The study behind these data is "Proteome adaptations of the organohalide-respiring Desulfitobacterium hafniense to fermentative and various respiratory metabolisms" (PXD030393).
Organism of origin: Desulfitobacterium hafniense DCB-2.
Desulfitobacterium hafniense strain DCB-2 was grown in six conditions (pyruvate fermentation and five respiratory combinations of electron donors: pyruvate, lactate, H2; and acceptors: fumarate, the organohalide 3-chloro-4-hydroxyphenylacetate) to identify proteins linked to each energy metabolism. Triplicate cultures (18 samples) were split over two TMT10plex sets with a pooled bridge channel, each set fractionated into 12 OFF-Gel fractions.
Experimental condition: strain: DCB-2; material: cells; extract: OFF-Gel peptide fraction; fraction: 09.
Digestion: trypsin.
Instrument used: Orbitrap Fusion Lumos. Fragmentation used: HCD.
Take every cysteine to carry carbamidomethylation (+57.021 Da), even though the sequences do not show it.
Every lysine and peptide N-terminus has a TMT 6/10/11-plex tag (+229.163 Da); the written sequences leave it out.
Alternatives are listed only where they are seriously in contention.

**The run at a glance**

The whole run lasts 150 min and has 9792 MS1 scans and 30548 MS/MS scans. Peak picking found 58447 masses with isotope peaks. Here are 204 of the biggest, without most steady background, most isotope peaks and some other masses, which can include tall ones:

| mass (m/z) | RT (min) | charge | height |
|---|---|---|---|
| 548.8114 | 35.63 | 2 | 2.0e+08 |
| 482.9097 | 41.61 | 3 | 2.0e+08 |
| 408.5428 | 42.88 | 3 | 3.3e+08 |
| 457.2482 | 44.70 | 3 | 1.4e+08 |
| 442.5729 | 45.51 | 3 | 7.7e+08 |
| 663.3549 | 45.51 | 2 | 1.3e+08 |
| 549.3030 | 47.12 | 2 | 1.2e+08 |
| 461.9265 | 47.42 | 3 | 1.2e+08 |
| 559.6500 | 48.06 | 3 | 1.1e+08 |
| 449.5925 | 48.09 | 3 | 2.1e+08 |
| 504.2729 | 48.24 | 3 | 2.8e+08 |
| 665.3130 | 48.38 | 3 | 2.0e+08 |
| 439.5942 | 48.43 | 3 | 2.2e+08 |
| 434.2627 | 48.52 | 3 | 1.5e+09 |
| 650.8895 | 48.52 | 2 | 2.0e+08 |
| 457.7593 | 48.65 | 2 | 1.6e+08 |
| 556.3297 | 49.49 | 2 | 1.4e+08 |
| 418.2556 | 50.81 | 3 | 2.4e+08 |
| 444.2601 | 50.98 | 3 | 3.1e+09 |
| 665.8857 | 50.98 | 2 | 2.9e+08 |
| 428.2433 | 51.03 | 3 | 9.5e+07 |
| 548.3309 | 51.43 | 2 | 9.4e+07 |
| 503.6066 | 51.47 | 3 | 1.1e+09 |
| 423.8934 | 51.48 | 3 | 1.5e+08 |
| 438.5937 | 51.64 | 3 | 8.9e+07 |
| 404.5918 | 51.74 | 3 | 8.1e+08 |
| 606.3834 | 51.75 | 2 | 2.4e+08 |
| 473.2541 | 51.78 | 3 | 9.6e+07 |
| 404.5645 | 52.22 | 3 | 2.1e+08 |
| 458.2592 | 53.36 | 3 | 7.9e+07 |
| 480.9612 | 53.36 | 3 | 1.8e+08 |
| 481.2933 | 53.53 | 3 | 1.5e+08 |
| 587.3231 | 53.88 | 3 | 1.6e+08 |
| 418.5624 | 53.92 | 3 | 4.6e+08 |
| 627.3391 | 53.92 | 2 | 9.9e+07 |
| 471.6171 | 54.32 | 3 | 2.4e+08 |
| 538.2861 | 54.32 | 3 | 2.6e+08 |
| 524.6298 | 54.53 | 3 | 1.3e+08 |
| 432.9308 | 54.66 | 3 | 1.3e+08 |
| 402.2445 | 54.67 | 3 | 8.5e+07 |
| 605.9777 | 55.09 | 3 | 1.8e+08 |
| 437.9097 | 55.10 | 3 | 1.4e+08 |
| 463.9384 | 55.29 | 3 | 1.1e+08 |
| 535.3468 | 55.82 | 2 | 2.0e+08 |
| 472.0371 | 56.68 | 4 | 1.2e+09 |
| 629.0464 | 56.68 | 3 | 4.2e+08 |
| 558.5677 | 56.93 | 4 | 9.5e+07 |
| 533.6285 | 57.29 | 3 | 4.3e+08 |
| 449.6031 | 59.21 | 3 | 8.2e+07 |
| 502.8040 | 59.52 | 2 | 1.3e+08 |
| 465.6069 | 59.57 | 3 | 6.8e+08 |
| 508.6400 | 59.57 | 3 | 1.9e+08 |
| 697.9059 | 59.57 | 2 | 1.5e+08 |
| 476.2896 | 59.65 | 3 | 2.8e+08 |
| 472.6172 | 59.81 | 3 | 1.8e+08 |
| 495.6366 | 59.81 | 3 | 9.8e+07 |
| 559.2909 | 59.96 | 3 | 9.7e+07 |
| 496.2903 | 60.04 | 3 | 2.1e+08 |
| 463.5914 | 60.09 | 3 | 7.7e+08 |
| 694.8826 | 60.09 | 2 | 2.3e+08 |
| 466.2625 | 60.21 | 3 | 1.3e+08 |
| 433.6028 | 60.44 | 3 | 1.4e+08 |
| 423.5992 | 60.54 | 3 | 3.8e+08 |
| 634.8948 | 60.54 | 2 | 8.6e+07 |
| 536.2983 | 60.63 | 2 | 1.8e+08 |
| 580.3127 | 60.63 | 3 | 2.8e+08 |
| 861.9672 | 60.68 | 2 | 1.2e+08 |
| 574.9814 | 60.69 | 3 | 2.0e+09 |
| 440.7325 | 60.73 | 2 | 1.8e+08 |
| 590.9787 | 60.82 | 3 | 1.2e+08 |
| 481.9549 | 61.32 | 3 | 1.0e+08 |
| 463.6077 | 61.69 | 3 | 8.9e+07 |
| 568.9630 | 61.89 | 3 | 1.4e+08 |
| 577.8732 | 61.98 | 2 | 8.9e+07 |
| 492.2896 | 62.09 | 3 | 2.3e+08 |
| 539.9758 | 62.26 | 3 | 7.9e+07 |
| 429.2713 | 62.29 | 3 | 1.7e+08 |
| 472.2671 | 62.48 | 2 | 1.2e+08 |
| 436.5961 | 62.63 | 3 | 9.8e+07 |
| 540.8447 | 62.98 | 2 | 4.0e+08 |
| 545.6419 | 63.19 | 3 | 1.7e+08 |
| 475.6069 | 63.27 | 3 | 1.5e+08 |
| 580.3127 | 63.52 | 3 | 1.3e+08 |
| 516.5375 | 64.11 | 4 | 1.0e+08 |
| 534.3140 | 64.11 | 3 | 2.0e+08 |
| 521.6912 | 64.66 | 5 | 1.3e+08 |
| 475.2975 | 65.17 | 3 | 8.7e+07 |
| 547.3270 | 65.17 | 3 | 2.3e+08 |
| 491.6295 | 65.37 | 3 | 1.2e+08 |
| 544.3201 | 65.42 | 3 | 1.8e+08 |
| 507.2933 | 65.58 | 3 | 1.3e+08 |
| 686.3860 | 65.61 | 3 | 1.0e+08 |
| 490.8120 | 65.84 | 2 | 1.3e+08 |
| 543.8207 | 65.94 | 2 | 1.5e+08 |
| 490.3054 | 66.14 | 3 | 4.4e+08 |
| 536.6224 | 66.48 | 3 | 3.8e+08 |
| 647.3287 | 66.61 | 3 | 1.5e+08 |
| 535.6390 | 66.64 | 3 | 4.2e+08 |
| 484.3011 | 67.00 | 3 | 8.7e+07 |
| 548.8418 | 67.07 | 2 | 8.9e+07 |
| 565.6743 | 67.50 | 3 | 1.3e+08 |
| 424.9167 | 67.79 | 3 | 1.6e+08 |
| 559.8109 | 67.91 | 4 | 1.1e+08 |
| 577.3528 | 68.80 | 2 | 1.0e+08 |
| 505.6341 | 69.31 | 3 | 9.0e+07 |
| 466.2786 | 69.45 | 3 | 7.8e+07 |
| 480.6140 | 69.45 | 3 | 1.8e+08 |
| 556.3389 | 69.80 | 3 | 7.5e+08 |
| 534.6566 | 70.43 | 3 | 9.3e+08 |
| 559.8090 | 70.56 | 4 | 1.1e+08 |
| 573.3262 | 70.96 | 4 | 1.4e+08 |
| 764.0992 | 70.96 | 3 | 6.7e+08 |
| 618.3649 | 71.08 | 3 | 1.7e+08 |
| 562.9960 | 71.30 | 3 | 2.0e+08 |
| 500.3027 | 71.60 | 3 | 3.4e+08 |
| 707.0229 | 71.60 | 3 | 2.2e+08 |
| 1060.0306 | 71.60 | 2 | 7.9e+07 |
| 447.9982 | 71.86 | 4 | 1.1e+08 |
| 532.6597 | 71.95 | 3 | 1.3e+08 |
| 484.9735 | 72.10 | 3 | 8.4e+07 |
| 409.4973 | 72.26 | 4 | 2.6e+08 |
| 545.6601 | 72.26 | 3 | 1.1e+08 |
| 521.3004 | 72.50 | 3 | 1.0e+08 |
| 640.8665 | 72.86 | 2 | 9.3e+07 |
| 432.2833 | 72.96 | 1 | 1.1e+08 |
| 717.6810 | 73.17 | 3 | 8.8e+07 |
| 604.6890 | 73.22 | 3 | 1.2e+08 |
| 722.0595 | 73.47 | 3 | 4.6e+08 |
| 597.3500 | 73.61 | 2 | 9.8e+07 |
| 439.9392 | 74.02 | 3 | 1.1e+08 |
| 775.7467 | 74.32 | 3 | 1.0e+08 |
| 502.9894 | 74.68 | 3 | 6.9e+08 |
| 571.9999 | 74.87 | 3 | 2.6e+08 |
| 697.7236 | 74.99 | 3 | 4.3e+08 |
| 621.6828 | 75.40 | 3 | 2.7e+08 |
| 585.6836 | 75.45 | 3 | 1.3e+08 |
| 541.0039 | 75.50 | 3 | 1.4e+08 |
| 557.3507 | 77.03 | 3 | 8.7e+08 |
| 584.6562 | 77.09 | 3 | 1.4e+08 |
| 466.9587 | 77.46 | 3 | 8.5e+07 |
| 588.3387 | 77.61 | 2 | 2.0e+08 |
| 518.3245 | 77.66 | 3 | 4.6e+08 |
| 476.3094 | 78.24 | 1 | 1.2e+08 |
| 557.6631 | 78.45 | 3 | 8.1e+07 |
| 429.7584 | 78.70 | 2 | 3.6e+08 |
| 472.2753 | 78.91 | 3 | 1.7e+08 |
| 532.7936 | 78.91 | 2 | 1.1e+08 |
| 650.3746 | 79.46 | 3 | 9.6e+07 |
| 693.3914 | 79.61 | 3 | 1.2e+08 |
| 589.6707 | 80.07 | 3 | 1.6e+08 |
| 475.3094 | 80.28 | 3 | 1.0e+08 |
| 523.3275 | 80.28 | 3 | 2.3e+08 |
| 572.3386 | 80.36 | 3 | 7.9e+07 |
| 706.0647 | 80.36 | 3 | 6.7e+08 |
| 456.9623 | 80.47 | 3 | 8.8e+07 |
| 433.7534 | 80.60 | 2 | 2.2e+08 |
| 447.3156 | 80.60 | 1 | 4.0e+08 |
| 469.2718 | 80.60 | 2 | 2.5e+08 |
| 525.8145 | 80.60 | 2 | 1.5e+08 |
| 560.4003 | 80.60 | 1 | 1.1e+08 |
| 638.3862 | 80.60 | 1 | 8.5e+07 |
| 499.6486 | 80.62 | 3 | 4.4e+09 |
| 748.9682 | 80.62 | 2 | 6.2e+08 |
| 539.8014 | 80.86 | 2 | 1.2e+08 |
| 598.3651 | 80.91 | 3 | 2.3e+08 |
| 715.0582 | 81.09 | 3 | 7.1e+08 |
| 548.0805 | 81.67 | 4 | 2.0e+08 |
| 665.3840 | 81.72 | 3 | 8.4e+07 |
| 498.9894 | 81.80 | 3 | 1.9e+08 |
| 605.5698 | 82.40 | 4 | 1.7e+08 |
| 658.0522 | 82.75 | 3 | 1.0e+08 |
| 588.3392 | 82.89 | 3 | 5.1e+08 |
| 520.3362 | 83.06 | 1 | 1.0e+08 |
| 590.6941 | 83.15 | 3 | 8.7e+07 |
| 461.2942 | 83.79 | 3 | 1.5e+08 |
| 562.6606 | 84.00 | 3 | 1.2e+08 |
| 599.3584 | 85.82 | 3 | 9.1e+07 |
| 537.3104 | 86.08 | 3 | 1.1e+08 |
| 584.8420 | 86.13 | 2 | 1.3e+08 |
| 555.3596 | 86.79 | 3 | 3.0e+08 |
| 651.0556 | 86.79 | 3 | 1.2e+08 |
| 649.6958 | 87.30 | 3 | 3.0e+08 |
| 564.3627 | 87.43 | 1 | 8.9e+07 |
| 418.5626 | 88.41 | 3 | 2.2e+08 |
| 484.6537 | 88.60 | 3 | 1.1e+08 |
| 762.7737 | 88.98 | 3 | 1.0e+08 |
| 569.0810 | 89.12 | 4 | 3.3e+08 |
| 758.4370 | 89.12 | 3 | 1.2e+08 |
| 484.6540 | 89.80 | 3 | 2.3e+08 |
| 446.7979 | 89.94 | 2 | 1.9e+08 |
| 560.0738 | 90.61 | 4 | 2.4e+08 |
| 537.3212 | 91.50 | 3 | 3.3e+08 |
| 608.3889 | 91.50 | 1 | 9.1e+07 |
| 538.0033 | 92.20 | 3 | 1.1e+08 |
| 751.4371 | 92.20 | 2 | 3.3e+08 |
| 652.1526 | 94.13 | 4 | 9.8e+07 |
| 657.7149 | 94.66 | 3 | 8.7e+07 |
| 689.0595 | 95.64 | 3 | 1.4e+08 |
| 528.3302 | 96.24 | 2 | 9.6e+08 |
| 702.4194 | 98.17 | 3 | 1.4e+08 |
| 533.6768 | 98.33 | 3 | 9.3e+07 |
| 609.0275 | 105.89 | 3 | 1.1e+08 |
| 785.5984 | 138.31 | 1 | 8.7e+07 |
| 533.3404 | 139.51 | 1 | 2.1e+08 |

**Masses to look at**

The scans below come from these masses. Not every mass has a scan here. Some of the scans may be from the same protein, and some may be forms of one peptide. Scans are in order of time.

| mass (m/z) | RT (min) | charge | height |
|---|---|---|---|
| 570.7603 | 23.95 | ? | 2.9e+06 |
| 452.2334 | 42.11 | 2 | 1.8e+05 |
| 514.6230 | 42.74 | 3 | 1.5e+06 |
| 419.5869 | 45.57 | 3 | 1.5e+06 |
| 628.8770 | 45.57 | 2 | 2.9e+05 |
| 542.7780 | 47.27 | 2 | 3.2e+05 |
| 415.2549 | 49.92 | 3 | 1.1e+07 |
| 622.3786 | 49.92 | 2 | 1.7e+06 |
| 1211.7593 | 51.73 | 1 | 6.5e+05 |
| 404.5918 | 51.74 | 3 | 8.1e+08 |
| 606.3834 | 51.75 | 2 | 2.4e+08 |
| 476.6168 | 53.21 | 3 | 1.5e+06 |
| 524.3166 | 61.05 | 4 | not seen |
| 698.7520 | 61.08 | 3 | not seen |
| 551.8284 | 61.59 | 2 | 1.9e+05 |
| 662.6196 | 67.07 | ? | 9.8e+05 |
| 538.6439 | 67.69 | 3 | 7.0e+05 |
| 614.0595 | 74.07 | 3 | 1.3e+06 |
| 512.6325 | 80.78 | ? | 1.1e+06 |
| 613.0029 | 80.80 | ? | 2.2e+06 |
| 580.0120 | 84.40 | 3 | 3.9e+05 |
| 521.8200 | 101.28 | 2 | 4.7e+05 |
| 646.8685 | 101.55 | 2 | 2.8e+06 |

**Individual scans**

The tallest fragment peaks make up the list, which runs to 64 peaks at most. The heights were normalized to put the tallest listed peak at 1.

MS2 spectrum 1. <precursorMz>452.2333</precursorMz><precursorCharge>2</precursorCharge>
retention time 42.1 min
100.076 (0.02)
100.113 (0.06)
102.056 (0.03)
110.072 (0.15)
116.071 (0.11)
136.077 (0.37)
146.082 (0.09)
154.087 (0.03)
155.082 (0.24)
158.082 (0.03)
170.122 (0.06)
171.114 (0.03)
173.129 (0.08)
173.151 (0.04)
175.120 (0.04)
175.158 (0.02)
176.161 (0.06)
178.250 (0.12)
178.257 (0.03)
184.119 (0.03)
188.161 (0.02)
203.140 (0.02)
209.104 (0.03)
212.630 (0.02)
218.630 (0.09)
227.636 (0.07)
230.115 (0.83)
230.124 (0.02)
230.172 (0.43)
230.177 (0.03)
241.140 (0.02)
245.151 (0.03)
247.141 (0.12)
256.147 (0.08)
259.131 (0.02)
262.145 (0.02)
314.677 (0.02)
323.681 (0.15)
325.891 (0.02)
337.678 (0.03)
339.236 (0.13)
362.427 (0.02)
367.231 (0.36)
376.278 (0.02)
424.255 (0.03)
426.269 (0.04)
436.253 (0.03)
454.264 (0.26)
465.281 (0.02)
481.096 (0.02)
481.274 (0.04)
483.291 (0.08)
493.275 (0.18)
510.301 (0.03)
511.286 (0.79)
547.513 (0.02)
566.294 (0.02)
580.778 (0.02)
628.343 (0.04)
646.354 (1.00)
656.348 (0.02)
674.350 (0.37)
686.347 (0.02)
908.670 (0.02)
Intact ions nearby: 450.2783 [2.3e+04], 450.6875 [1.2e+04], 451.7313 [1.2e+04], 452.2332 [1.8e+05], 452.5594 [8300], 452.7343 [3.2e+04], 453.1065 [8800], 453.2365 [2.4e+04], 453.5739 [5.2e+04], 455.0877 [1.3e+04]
First choice: HSGYPGG, probability 75%
Assigned peaks: H immonium (110.07); Y immonium (136.08); int PG (155.08); y3 (230.12); whole tag (230.17); b4++ (337.68); a1 (339.24); b1 (367.23); a2 (426.27); b2-H2O (436.25); b2 (454.26); a3 (483.29); b3-H2O (493.28); b3 (511.29); a4 (646.35); b4 (674.35)

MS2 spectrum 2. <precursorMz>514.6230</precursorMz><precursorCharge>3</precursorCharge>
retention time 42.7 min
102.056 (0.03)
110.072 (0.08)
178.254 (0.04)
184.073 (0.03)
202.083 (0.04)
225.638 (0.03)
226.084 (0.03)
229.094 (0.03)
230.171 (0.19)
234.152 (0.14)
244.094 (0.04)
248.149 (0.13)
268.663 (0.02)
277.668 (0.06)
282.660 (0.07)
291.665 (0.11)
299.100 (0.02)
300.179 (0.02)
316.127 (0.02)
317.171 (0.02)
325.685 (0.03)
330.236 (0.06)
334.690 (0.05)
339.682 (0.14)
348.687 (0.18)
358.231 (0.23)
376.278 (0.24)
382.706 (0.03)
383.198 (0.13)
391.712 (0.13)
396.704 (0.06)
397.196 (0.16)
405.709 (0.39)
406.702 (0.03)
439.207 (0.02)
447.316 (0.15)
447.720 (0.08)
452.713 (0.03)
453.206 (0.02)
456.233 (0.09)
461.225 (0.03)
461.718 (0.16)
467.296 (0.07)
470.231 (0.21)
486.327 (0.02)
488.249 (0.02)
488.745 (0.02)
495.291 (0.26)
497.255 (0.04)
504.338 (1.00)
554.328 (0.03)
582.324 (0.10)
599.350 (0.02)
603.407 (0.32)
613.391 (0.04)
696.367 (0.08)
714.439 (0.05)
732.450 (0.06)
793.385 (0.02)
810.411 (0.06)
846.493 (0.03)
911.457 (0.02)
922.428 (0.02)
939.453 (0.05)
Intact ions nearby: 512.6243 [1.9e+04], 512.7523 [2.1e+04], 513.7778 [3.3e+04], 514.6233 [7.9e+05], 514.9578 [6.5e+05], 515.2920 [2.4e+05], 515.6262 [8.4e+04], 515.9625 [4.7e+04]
First choice: QHSNNEVGAK, probability 99%
Assigned peaks: E immonium (102.06); H immonium (110.07); int SN-H2O (184.07); int SN (202.08); int NE-H2O (226.08); int NN (229.09); whole tag (230.17); int NE (244.09); b2++ (248.15); b3-H2O++ (282.66); b3++ (291.67); int SNN (316.13); a1 (330.24); b4-H2O++ (339.68); b4++ (348.69); b1 (358.23); y1 (376.28); b5-H2O++ (396.70); b5-NH3++ (397.20); b5++ (405.71); y2 (447.32); b6-H2O++ (461.23); b6-NH3++ (461.72); a2 (467.30); b6++ (470.23); y3-H2O (486.33); b2 (495.29); y3 (504.34); a3 (554.33); b3 (582.32); y4 (603.41); b4 (696.37); y5-H2O (714.44); y5 (732.45); b5-NH3 (793.39); b5 (810.41); y6 (846.49); a6 (911.46); b6-NH3 (922.43); b6 (939.45)

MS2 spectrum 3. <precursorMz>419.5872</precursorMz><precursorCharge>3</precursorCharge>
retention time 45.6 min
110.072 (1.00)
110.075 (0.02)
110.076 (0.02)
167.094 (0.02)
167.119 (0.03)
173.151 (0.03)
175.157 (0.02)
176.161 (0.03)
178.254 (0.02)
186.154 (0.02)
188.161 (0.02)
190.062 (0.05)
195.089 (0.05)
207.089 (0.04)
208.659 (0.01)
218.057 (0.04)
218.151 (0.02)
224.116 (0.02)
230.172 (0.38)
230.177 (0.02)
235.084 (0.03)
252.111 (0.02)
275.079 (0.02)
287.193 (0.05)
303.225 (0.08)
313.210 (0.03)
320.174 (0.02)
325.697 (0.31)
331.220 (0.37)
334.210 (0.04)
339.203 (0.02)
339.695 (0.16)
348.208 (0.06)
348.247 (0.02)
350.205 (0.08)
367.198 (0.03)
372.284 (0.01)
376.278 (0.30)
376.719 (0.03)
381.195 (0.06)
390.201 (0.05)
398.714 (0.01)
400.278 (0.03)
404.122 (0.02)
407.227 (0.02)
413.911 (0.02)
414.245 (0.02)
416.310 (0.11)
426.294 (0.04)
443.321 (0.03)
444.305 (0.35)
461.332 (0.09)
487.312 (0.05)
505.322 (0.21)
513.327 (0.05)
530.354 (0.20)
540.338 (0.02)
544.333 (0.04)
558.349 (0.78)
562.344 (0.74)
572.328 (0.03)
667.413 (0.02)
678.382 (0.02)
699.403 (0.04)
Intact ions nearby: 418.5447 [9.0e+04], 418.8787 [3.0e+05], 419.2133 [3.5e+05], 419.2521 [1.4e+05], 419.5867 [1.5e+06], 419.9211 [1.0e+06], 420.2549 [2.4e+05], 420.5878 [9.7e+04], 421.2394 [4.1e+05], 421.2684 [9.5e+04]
First choice: TINHGEK, probability 99%
Assigned peaks: H immonium (110.07); int HG-CO (167.09); int HG (195.09); int NH-CO (224.12); whole tag (230.17); int NH (252.11); a1 (303.23); b1 (331.22); b4-H2O++ (339.20); b4-NH3++ (339.70); b4++ (348.21); y4++ (350.21); y1 (376.28); b5++ (376.72); y5-NH3++ (398.71); y5++ (407.23); p-NH3+++ (413.91); p-NH3+++ isotope (414.25); a2 (416.31); b2-H2O (426.29); b2 (444.31); y2-H2O (487.31); y2 (505.32); a3 (530.35); b3-H2O (540.34); y3-H2O (544.33); b3 (558.35); y3 (562.34); b4-NH3 (678.38); y4 (699.40)

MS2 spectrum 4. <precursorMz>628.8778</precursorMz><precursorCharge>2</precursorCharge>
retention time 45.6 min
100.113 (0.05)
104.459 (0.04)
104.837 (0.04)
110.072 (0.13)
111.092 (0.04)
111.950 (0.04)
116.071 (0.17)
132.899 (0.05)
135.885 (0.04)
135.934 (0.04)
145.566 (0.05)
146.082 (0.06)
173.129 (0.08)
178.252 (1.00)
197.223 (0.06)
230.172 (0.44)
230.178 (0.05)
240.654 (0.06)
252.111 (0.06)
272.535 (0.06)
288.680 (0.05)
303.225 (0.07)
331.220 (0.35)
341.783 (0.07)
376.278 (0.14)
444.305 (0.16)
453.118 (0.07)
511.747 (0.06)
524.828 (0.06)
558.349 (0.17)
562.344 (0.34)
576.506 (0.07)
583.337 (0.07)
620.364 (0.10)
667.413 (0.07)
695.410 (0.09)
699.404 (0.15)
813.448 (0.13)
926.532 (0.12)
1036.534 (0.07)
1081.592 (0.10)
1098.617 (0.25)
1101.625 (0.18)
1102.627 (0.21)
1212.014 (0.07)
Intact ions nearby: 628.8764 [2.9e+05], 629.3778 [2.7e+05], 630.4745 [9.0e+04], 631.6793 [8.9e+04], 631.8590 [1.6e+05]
Same neutral mass as scan 3, in a different charge state and at about the same time. The peaks in common include that scan's b1, b2, b3, y1, y3 and y4.
First choice: TINHGEK, probability 99%
Assigned peaks: H immonium (110.07); whole tag (230.17); a1 (303.23); b1 (331.22); y1 (376.28); b2 (444.31); b3 (558.35); y3 (562.34); p-NH3++ (620.36); a4 (667.41); b4 (695.41); y4 (699.40); y5 (813.45); y6 (926.53)

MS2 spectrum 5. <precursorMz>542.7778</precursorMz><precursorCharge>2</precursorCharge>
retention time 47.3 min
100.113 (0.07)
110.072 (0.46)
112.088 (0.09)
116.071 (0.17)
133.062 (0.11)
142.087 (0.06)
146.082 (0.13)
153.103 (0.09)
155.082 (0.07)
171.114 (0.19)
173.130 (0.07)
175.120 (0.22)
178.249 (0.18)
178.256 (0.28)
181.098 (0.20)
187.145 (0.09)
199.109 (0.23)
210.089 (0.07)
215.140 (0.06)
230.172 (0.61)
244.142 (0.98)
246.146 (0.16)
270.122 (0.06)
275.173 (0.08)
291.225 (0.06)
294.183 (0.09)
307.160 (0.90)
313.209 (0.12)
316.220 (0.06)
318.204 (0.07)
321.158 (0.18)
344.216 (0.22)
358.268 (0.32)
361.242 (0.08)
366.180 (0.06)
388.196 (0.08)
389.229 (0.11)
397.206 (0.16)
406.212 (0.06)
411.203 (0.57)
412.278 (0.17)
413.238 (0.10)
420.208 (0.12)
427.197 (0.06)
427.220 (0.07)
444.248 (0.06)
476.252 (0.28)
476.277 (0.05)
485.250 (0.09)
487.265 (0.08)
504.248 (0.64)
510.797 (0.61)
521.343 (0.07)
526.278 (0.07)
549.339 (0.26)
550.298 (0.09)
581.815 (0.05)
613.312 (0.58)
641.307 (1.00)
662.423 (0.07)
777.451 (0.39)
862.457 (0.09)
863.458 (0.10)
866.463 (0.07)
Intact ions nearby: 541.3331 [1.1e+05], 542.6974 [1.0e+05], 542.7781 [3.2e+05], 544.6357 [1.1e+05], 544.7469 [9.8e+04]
First choice: NCHPTIN, probability 90%
Assigned peaks: H immonium (110.07); y1 (133.06); whole tag (230.17); y2 (246.15); a1 (316.22); b1 (344.22); b5-H2O++ (411.20); b5++ (420.21); y4-NH3 (427.22); y4 (444.25); a2 (476.25); b2 (504.25); a3 (613.31); b3 (641.31)

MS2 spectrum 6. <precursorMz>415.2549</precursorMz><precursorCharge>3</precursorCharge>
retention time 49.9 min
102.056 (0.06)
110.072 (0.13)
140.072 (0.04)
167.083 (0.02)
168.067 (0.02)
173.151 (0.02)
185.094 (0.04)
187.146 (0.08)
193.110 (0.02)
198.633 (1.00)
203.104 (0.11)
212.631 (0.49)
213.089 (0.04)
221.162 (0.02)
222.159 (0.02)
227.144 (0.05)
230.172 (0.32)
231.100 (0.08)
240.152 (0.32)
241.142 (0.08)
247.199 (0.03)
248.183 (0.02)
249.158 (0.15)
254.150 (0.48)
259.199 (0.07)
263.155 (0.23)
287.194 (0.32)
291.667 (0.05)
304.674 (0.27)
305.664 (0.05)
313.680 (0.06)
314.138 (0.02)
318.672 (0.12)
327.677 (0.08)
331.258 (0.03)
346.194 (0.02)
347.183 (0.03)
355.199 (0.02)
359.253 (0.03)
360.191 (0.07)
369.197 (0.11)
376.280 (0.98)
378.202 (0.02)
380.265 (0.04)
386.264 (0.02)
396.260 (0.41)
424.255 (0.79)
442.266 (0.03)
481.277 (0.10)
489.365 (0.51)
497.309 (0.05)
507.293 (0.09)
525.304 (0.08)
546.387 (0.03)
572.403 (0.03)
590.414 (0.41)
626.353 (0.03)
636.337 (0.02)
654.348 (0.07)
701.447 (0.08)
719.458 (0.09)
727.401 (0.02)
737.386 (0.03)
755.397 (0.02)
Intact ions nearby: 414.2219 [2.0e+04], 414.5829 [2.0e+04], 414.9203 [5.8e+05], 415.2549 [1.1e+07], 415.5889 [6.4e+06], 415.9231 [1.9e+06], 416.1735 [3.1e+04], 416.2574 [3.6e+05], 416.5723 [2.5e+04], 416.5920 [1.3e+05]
First choice: GHTETLK, probability 99%
Assigned peaks: E immonium (102.06); H immonium (110.07); int TE-CO (203.10); b2++ (212.63); int TE-H2O (213.09); whole tag (230.17); int TE (231.10); b3-H2O++ (254.15); a1 (259.20); b3++ (263.16); b1 (287.19); b4-H2O++ (318.67); b4++ (327.68); y1-NH3 (359.25); b5-H2O++ (369.20); y1 (376.28); b5++ (378.20); a2 (396.26); b2 (424.26); y2 (489.37); a3 (497.31); b3-H2O (507.29); b3 (525.30); y3-H2O (572.40); y3 (590.41); a4 (626.35); b4-H2O (636.34); b4 (654.35); y4-H2O (701.45); y4 (719.46); a5 (727.40); b5-H2O (737.39); b5 (755.40)

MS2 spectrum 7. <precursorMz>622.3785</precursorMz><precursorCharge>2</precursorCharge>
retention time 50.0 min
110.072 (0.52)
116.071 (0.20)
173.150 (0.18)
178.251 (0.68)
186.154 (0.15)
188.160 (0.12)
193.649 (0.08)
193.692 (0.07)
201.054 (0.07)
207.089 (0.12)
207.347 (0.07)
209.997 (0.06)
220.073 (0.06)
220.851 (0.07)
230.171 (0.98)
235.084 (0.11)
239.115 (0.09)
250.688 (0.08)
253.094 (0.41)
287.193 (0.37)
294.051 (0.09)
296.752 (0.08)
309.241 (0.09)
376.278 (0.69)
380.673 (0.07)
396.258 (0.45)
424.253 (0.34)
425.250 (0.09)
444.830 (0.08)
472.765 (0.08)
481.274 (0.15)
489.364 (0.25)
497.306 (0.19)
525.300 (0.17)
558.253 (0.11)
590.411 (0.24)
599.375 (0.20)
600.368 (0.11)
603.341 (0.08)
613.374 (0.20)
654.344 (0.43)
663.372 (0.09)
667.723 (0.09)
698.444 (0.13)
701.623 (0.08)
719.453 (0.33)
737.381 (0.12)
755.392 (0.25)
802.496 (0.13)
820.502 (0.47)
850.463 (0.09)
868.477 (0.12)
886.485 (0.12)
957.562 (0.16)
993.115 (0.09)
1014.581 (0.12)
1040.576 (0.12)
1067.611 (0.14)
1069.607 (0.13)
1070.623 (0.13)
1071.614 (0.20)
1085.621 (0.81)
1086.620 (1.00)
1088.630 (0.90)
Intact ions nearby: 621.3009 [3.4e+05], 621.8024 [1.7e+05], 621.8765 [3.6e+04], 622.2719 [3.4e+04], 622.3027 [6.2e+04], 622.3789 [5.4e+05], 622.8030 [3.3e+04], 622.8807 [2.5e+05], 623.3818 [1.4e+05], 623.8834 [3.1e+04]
The same neutral mass as scan 6, at another charge and at about the same time. The peaks in common include scan 6's b2, b3, b4, b5, y1, y2, y3 and y4.
First choice: GHTETLK, probability 99%
Assigned peaks: H immonium (110.07); whole tag (230.17); b1 (287.19); y1 (376.28); a2 (396.26); b2 (424.25); y2 (489.36); a3 (497.31); b3 (525.30); y3 (590.41); p-H2O++ (613.37); b4 (654.34); y4 (719.45); b5-H2O (737.38); b5 (755.39); y5-H2O (802.50); y5 (820.50); b6-H2O (850.46); b6 (868.48); y6 (957.56)

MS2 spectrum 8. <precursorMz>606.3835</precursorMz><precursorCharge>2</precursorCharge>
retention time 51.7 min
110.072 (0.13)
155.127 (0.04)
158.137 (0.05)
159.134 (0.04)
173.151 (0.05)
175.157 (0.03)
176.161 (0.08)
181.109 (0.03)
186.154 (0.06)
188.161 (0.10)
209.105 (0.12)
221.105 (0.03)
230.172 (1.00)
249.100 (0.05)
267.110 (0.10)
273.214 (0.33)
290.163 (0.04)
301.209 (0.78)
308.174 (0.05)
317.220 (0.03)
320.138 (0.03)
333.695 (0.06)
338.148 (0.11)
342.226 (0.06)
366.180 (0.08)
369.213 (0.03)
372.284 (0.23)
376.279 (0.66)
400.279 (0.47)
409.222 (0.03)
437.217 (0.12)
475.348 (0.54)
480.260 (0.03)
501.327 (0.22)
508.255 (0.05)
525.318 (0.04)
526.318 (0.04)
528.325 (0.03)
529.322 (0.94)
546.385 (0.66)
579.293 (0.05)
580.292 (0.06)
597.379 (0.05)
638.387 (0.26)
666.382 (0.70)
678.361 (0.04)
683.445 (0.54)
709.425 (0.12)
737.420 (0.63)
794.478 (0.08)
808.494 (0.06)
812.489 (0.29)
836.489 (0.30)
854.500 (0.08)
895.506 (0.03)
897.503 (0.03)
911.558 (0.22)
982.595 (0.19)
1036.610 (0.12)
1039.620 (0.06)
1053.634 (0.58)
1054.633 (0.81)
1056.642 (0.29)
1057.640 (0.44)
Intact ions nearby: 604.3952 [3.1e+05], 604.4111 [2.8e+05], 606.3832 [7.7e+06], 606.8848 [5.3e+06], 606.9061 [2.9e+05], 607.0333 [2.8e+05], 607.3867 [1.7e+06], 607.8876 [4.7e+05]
First choice: AVEHAVK, probability 99%
Assigned peaks: H immonium (110.07); int HA-CO (181.11); int HA (209.11); whole tag (230.17); int EH-H2O (249.10); int EH (267.11); a1 (273.21); b1 (301.21); int HAV (308.17); int EHA-H2O (320.14); b4++ (333.70); int EHA (338.15); y4++ (342.23); int VEH (366.18); b5++ (369.21); a2 (372.28); y1 (376.28); b2 (400.28); int VEHA (437.22); y2 (475.35); a3 (501.33); b3 (529.32); y3 (546.39); p-H2O++ (597.38); a4 (638.39); b4 (666.38); y4 (683.45); a5 (709.43); b5 (737.42); y5-H2O (794.48); a6 (808.49); y5 (812.49); b6 (836.49); y6 (911.56)

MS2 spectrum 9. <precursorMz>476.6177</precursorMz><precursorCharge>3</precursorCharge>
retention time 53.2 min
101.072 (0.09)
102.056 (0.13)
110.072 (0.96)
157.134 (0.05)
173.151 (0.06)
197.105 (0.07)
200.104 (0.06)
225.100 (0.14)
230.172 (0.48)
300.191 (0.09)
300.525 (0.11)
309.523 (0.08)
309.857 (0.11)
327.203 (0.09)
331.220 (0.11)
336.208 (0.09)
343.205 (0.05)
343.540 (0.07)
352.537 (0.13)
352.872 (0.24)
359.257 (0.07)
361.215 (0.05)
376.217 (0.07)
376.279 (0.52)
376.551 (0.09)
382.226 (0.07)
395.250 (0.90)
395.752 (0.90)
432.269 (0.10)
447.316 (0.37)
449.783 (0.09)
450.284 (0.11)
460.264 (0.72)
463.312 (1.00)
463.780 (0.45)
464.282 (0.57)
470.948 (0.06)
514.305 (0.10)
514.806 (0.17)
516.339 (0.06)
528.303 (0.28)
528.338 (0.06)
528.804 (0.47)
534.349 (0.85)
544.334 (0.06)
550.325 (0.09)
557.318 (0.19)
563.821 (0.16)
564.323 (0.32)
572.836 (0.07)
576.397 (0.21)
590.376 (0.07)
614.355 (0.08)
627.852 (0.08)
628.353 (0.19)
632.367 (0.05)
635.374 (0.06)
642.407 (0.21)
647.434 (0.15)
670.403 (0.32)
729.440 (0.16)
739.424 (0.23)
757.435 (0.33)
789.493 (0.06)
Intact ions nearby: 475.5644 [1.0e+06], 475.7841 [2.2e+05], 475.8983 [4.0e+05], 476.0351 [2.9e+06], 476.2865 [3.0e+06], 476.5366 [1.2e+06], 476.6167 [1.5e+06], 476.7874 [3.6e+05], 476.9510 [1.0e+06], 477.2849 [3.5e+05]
First choice: TEPLSHSAK, probability 99%
Assigned peaks: E immonium (102.06); H immonium (110.07); whole tag (230.17); y4-H2O++ (327.20); b1 (331.22); y4++ (336.21); y1 (376.28); a2 (432.27); y2 (447.32); b2 (460.26); y3-H2O (516.34); y3 (534.35); b3 (557.32); a4 (642.41); b4 (670.40); a5 (729.44); b5-H2O (739.42); b5 (757.44)

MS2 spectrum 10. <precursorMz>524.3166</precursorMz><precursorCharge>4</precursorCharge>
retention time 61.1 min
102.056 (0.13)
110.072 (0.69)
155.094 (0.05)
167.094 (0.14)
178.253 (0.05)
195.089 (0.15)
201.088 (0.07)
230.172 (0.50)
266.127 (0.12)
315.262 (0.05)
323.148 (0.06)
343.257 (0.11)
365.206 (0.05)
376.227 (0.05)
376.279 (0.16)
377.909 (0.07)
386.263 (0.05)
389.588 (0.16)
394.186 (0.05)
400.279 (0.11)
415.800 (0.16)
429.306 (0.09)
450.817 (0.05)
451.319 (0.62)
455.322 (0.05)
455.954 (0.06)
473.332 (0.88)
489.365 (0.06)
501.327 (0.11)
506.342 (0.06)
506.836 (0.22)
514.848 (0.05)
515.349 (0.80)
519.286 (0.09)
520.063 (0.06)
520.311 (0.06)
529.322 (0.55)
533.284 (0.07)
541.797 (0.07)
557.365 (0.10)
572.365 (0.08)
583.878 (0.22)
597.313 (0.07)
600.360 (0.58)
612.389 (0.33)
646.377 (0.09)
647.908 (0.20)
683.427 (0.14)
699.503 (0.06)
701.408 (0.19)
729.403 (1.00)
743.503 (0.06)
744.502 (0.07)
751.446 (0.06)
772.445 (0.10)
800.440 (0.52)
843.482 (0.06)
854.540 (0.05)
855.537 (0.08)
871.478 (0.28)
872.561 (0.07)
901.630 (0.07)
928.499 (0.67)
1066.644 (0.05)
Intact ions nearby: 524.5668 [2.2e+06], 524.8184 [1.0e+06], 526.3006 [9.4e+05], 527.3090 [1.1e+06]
First choice: LGEAEAAGHQAKPK, probability 99%
Assigned peaks: E immonium (102.06); H immonium (110.07); int GH-CO (167.09); int GH (195.09); int EA (201.09); whole tag (230.17); int HQ (266.13); a1 (315.26); int GHQ (323.15); b1 (343.26); y1 (376.28); y6+++ (389.59); int AGHQ (394.19); b2 (400.28); y3++ (415.80); int AK (429.31); y4++ (451.32); y2-H2O (455.32); y9+++ (455.95); y2 (473.33); a3 (501.33); y5-NH3++ (506.84); y5++ (515.35); p-NH3++++ (520.06); p-NH3++++ isotope (520.31); b3 (529.32); b9++ (533.28); int QAK (557.37); a4 (572.37); y6++ (583.88); b10++ (597.31); b4 (600.36); y7++ (612.39); y8++ (647.91); y9++ (683.43); a5 (701.41); b5 (729.40); a6 (772.45); b6 (800.44); a7 (843.48); b7 (871.48); y4 (901.63); b8 (928.50)

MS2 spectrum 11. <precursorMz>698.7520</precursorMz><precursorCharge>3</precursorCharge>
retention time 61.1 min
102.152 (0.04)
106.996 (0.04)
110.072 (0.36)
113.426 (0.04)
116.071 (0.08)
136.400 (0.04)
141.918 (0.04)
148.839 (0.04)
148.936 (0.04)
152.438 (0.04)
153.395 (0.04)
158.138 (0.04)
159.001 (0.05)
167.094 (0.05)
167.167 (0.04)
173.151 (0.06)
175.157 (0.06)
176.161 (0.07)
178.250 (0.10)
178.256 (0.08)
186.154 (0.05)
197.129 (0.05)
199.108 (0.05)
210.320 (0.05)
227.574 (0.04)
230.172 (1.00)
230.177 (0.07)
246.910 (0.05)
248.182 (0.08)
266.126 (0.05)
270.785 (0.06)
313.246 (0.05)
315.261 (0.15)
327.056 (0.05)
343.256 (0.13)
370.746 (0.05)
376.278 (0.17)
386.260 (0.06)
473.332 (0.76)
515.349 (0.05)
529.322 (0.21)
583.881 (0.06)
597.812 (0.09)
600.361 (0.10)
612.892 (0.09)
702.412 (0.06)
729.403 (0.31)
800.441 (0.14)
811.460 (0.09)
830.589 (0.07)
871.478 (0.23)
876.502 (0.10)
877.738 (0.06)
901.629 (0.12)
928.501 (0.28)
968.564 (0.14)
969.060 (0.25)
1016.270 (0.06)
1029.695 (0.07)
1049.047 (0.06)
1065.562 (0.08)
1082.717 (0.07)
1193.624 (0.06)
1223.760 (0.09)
Same neutral mass as scan 10, at another charge and at about the same time. Recurring here: scan 10's b6, b7, b8, y1, y2, y4, y5++ and y6++.
First choice: LGEAEAAGHQAKPK, probability 99%
Assigned peaks: H immonium (110.07); whole tag (230.17); int HQ (266.13); a1 (315.26); b1 (343.26); y1 (376.28); y2 (473.33); y5++ (515.35); b3 (529.32); y6++ (583.88); b4 (600.36); b5 (729.40); b6 (800.44); b12++ (811.46); y3 (830.59); b7 (871.48); y13++ (876.50); y4 (901.63); b8 (928.50); y5 (1029.70); b9 (1065.56); b10 (1193.62); y7 (1223.76)

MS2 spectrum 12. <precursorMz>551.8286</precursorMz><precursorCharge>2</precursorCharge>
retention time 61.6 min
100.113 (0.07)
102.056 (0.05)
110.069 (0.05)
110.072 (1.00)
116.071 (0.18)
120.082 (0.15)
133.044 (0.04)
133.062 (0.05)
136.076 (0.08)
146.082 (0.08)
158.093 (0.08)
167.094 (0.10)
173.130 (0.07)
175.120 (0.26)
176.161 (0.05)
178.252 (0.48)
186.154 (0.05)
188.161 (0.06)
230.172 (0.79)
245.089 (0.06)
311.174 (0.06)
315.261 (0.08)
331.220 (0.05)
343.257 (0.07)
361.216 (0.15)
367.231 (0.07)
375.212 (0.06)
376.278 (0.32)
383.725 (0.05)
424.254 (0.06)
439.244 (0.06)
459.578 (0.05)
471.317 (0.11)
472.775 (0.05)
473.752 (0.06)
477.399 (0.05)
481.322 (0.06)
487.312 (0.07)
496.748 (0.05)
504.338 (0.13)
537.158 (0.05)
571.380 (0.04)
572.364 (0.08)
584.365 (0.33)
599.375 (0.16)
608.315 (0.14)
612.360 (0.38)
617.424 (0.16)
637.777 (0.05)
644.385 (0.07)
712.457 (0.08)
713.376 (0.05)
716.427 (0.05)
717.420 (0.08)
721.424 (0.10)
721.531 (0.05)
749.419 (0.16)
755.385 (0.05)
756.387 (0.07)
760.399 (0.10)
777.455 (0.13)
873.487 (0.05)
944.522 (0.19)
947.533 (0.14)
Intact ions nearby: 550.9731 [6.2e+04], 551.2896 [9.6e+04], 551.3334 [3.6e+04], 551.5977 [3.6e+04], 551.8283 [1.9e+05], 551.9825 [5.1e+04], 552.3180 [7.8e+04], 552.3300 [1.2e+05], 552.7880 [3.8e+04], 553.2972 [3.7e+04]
First choice: IQQISER, probability 90%
Assigned peaks: E immonium (102.06); y1-NH3 (158.09); y1 (175.12); whole tag (230.17); a1 (315.26); b1 (343.26); b2 (471.32); a3 (571.38); b3 (599.38); b4 (712.46); y6 (760.40)

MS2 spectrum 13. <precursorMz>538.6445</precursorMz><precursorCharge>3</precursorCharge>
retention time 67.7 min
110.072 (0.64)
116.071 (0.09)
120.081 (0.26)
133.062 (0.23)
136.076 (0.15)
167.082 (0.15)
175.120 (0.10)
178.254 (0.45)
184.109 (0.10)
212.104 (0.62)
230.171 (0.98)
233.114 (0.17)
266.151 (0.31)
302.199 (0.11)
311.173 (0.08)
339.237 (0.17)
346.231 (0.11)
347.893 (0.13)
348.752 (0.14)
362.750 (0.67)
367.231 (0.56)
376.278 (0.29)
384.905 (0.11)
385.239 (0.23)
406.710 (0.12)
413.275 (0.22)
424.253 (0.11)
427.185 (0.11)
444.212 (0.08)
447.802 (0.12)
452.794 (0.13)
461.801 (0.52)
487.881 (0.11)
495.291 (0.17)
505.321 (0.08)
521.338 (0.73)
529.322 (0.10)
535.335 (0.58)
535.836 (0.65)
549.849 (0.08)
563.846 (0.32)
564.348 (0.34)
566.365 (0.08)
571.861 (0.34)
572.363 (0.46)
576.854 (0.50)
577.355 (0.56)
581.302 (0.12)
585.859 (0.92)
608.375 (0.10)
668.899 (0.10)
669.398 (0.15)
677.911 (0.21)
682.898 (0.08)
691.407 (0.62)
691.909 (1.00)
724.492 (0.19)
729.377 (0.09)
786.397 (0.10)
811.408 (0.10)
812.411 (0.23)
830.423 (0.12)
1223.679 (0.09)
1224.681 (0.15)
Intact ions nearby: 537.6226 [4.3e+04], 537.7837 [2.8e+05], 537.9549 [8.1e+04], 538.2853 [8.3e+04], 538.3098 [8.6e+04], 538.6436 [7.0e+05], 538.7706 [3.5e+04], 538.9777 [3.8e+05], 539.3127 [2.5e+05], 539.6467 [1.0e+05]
First choice: HKPTFTPNVD, probability 99%
Assigned peaks: H immonium (110.07); F immonium (120.08); whole tag (230.17); y2 (233.11); int PNV (311.17); a1 (339.24); b2++ (362.75); b1 (367.23); y4-NH3 (427.19); y4 (444.21); b4-H2O++ (452.79); b4++ (461.80); b5++ (535.34); b5++ isotope (535.84); b6-H2O++ (576.85); b6-H2O++ isotope (577.36); b6++ (585.86); b8-NH3++ (682.90); b8++ (691.41); b8++ isotope (691.91); b2 (724.49)

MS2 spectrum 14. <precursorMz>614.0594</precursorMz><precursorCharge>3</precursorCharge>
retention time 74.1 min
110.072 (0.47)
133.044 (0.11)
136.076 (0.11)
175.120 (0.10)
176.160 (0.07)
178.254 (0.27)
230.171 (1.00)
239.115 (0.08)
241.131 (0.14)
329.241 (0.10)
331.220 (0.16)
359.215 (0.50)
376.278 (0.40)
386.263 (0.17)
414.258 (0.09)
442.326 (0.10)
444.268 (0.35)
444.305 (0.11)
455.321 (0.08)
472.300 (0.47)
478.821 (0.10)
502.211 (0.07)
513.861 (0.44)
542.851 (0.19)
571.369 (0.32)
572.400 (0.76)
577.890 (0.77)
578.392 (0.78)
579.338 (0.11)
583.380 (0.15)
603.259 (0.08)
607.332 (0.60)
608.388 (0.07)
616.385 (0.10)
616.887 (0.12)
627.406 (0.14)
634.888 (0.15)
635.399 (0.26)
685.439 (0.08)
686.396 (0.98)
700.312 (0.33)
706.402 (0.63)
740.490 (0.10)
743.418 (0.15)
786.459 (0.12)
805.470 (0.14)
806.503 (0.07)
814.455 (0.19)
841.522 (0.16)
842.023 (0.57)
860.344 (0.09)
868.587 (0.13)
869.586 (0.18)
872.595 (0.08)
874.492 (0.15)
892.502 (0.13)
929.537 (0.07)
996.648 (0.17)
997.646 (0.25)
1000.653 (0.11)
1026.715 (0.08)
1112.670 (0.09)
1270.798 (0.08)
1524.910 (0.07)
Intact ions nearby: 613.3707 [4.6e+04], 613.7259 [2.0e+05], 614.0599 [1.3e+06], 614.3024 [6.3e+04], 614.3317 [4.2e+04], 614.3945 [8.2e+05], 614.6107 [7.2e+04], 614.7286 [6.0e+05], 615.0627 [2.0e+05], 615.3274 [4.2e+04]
First choice: ELVDGAPKPVK, probability 99%
Assigned peaks: whole tag (230.17); a1 (331.22); b1 (359.22); y1 (376.28); a2 (444.31); b2 (472.30); y5++ (513.86); b3 (571.37); y3 (572.40); y7++ (577.89); y7++ isotope (578.39); int GAPK (583.38); p-NH3+++ (608.39); b8++ (634.89); y8++ (635.40); b4 (686.40); b5 (743.42); a6 (786.46); b6 (814.46); y5 (1026.72)

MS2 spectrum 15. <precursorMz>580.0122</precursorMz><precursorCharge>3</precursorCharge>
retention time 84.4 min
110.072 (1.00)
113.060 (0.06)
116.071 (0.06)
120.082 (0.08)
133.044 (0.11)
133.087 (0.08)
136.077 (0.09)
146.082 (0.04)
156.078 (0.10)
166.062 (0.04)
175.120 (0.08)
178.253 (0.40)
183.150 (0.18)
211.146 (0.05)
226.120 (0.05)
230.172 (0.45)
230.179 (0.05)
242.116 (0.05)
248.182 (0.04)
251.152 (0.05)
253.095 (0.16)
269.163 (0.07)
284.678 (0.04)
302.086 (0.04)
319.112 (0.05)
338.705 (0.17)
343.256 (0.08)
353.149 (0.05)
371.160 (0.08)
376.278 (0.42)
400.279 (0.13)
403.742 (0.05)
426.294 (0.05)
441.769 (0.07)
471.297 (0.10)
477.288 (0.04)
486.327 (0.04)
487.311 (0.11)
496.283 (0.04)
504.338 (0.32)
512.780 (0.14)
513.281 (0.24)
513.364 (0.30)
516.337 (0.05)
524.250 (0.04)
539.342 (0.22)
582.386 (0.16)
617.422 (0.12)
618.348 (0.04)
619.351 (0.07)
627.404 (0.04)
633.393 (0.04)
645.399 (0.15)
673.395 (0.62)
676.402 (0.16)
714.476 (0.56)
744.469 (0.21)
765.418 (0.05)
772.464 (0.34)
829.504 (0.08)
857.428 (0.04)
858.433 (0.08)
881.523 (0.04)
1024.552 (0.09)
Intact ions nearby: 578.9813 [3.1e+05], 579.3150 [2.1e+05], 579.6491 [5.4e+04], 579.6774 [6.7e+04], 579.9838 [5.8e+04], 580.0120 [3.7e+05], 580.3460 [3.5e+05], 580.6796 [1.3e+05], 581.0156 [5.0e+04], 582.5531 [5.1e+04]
First choice: IGICVHDPIQK, probability 99%
Assigned peaks: H immonium (110.07); C(cam) immonium (133.04); int PI-CO (183.15); int PI (211.15); whole tag (230.17); int HD (253.10); b1 (343.26); y1 (376.28); b2 (400.28); y2-H2O (486.33); y2-NH3 (487.31); y2 (504.34); b7++ (512.78); b3 (513.36); y3 (617.42); a4 (645.40); b4 (673.40); y4 (714.48); a5 (744.47); b5 (772.46); y5 (829.50); b7 (1024.55)

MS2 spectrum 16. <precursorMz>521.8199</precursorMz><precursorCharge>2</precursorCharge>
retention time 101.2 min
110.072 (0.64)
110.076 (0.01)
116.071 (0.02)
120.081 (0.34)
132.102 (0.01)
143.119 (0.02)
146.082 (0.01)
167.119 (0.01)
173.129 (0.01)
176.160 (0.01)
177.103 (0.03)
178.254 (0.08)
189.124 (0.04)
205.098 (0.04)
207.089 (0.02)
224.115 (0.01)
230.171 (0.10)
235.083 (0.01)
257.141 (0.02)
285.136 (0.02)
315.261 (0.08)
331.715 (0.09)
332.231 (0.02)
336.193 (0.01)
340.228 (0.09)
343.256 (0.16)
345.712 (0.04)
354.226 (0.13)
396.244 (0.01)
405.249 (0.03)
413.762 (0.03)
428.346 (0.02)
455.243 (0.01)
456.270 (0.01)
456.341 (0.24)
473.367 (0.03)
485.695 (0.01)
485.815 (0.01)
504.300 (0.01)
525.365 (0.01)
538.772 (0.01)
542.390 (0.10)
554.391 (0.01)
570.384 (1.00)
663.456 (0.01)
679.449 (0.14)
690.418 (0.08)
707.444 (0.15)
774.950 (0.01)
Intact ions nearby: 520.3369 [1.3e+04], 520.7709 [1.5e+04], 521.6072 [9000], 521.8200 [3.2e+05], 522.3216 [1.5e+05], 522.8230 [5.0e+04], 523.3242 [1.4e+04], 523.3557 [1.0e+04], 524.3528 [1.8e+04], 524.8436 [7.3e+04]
First choice: ILNHFGL, probability 98%
Assigned peaks: H immonium (110.07); F immonium (120.08); y1 (132.10); int FG-CO (177.10); y2 (189.12); int FG (205.10); whole tag (230.17); int HF-CO (257.14); int HF (285.14); a1 (315.26); y3 (336.19); b1 (343.26); b4-NH3++ (345.71); b4++ (354.23); a2 (428.35); y4-H2O (455.24); b6++ (456.27); b2 (456.34); a3 (542.39); b3 (570.38); a4 (679.45); b4-NH3 (690.42); b4 (707.44)

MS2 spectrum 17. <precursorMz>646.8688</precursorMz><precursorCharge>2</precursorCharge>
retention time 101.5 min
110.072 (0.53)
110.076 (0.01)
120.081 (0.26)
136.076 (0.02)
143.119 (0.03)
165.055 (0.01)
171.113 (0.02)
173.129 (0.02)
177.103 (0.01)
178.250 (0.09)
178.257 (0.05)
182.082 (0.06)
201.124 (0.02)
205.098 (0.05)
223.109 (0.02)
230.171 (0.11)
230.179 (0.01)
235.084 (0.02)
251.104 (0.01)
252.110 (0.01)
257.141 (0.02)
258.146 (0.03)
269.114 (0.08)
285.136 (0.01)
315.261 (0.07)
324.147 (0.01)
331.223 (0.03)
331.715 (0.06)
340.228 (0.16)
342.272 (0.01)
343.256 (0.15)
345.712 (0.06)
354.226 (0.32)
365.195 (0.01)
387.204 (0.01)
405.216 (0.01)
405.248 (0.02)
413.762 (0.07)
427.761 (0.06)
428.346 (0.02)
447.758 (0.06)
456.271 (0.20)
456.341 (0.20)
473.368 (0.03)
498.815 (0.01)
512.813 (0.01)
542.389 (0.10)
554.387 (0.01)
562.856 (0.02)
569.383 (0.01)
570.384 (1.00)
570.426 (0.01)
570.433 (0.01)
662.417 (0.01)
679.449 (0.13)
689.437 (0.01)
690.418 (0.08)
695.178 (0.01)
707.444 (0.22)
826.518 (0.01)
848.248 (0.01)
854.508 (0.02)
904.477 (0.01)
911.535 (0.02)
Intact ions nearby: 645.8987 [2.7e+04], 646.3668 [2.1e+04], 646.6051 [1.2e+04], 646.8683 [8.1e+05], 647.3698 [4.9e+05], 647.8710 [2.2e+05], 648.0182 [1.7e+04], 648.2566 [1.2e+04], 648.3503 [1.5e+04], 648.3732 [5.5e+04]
Relative to scan 16, the neutral mass is about 250.10 Da heavier. Recurring here: scan 16's b1, b2, b3, b4, b4++ and b6++.
First choice: ILNHFGLSY, probability 99%
Assigned peaks: H immonium (110.07); F immonium (120.08); Y immonium (136.08); int GL-CO (143.12); int GL (171.11); int LS-CO (173.13); int FG-CO (177.10); y1 (182.08); int LS (201.12); int FG (205.10); whole tag (230.17); y2-H2O (251.10); int NH (252.11); int HF-CO (257.14); int GLS (258.15); y2 (269.11); int HF (285.14); a1 (315.26); b1 (343.26); b4-NH3++ (345.71); b4++ (354.23); int LNH (365.20); int FGLS (405.22); b5++ (427.76); a2 (428.35); b6-NH3++ (447.76); b6++ (456.27); b2 (456.34); b7++ (512.81); a3 (542.39); b3 (570.38); a4 (679.45); b4-H2O (689.44); b4-NH3 (690.42); b4 (707.44); a5 (826.52); b5 (854.51); b6 (911.54)

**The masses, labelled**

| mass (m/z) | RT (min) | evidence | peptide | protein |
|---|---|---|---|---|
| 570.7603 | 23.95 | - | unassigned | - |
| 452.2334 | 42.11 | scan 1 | HSGYPGG (uncertain) | rplM, if the peptide is right |
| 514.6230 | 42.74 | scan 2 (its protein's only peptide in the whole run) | QHSNNEVGAK | Glycosyl transferase family 2 (B8FWH7) (rests on one peptide) |
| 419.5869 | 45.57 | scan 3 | TINHGEK | cheD |
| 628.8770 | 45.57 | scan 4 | TINHGEK | cheD |
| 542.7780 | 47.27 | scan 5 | NCHPTIN | ATP-dependent endonuclease of the OLD family-like protein (B8FVQ2) |
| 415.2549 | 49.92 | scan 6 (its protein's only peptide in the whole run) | GHTETLK | Stage 0 sporulation protein A homolog (B8FZY3) (rests on one peptide) |
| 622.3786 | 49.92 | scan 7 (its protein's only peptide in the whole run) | GHTETLK | Stage 0 sporulation protein A homolog (B8FZY3) (rests on one peptide) |
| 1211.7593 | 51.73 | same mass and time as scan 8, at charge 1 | AVEHAVK | rplM |
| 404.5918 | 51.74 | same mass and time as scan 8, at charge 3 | AVEHAVK | rplM |
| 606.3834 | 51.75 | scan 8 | AVEHAVK | rplM |
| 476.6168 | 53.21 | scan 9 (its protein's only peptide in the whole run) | TEPLSHSAK | Transcriptional regulator, LysR family (B8FRJ3) (rests on one peptide) |
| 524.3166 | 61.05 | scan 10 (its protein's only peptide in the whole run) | LGEAEAAGHQAKPK | ABC transporter related (B8G1I7) (rests on one peptide) |
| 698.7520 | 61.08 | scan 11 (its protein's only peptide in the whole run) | LGEAEAAGHQAKPK | ABC transporter related (B8G1I7) (rests on one peptide) |
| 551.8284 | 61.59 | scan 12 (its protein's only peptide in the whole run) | IQQISER | Methyl-accepting chemotaxis sensory transducer (B8FVJ6) (rests on one peptide) |
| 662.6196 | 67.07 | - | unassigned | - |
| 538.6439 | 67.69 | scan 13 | HKPTFTPNVD | rplM |
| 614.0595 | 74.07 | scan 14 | ELVDGAPKPVK | rplL |
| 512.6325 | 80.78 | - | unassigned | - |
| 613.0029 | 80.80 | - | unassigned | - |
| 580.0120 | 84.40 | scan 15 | IGICVHDPIQK | cheD |
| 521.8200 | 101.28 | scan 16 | ILNHFGL | ATP-dependent endonuclease of the OLD family-like protein (B8FVQ2) |
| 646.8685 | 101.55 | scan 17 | ILNHFGLSY | ATP-dependent endonuclease of the OLD family-like protein (B8FVQ2) |

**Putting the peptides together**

- Scans 3, 4 and 15: 2 peptides of Probable chemoreceptor glutamine deamidase CheD (cheD, B8FTP6). These scans cover residues 30-40 and 152-158 of its 160 residues.
- Scans 5, 16 and 17: 3 peptides of ATP-dependent endonuclease of the OLD family-like protein (Dhaf_4449, B8FVQ2). These scans cover residues 379-385 and 431-439 of its 564 residues.
- Scans 8 and 13: 2 peptides of Large ribosomal subunit protein uL13 (rplM, B8FW04). These scans cover residues 40-49 and 100-106 of its 143 residues. Scan 1 may belong here too.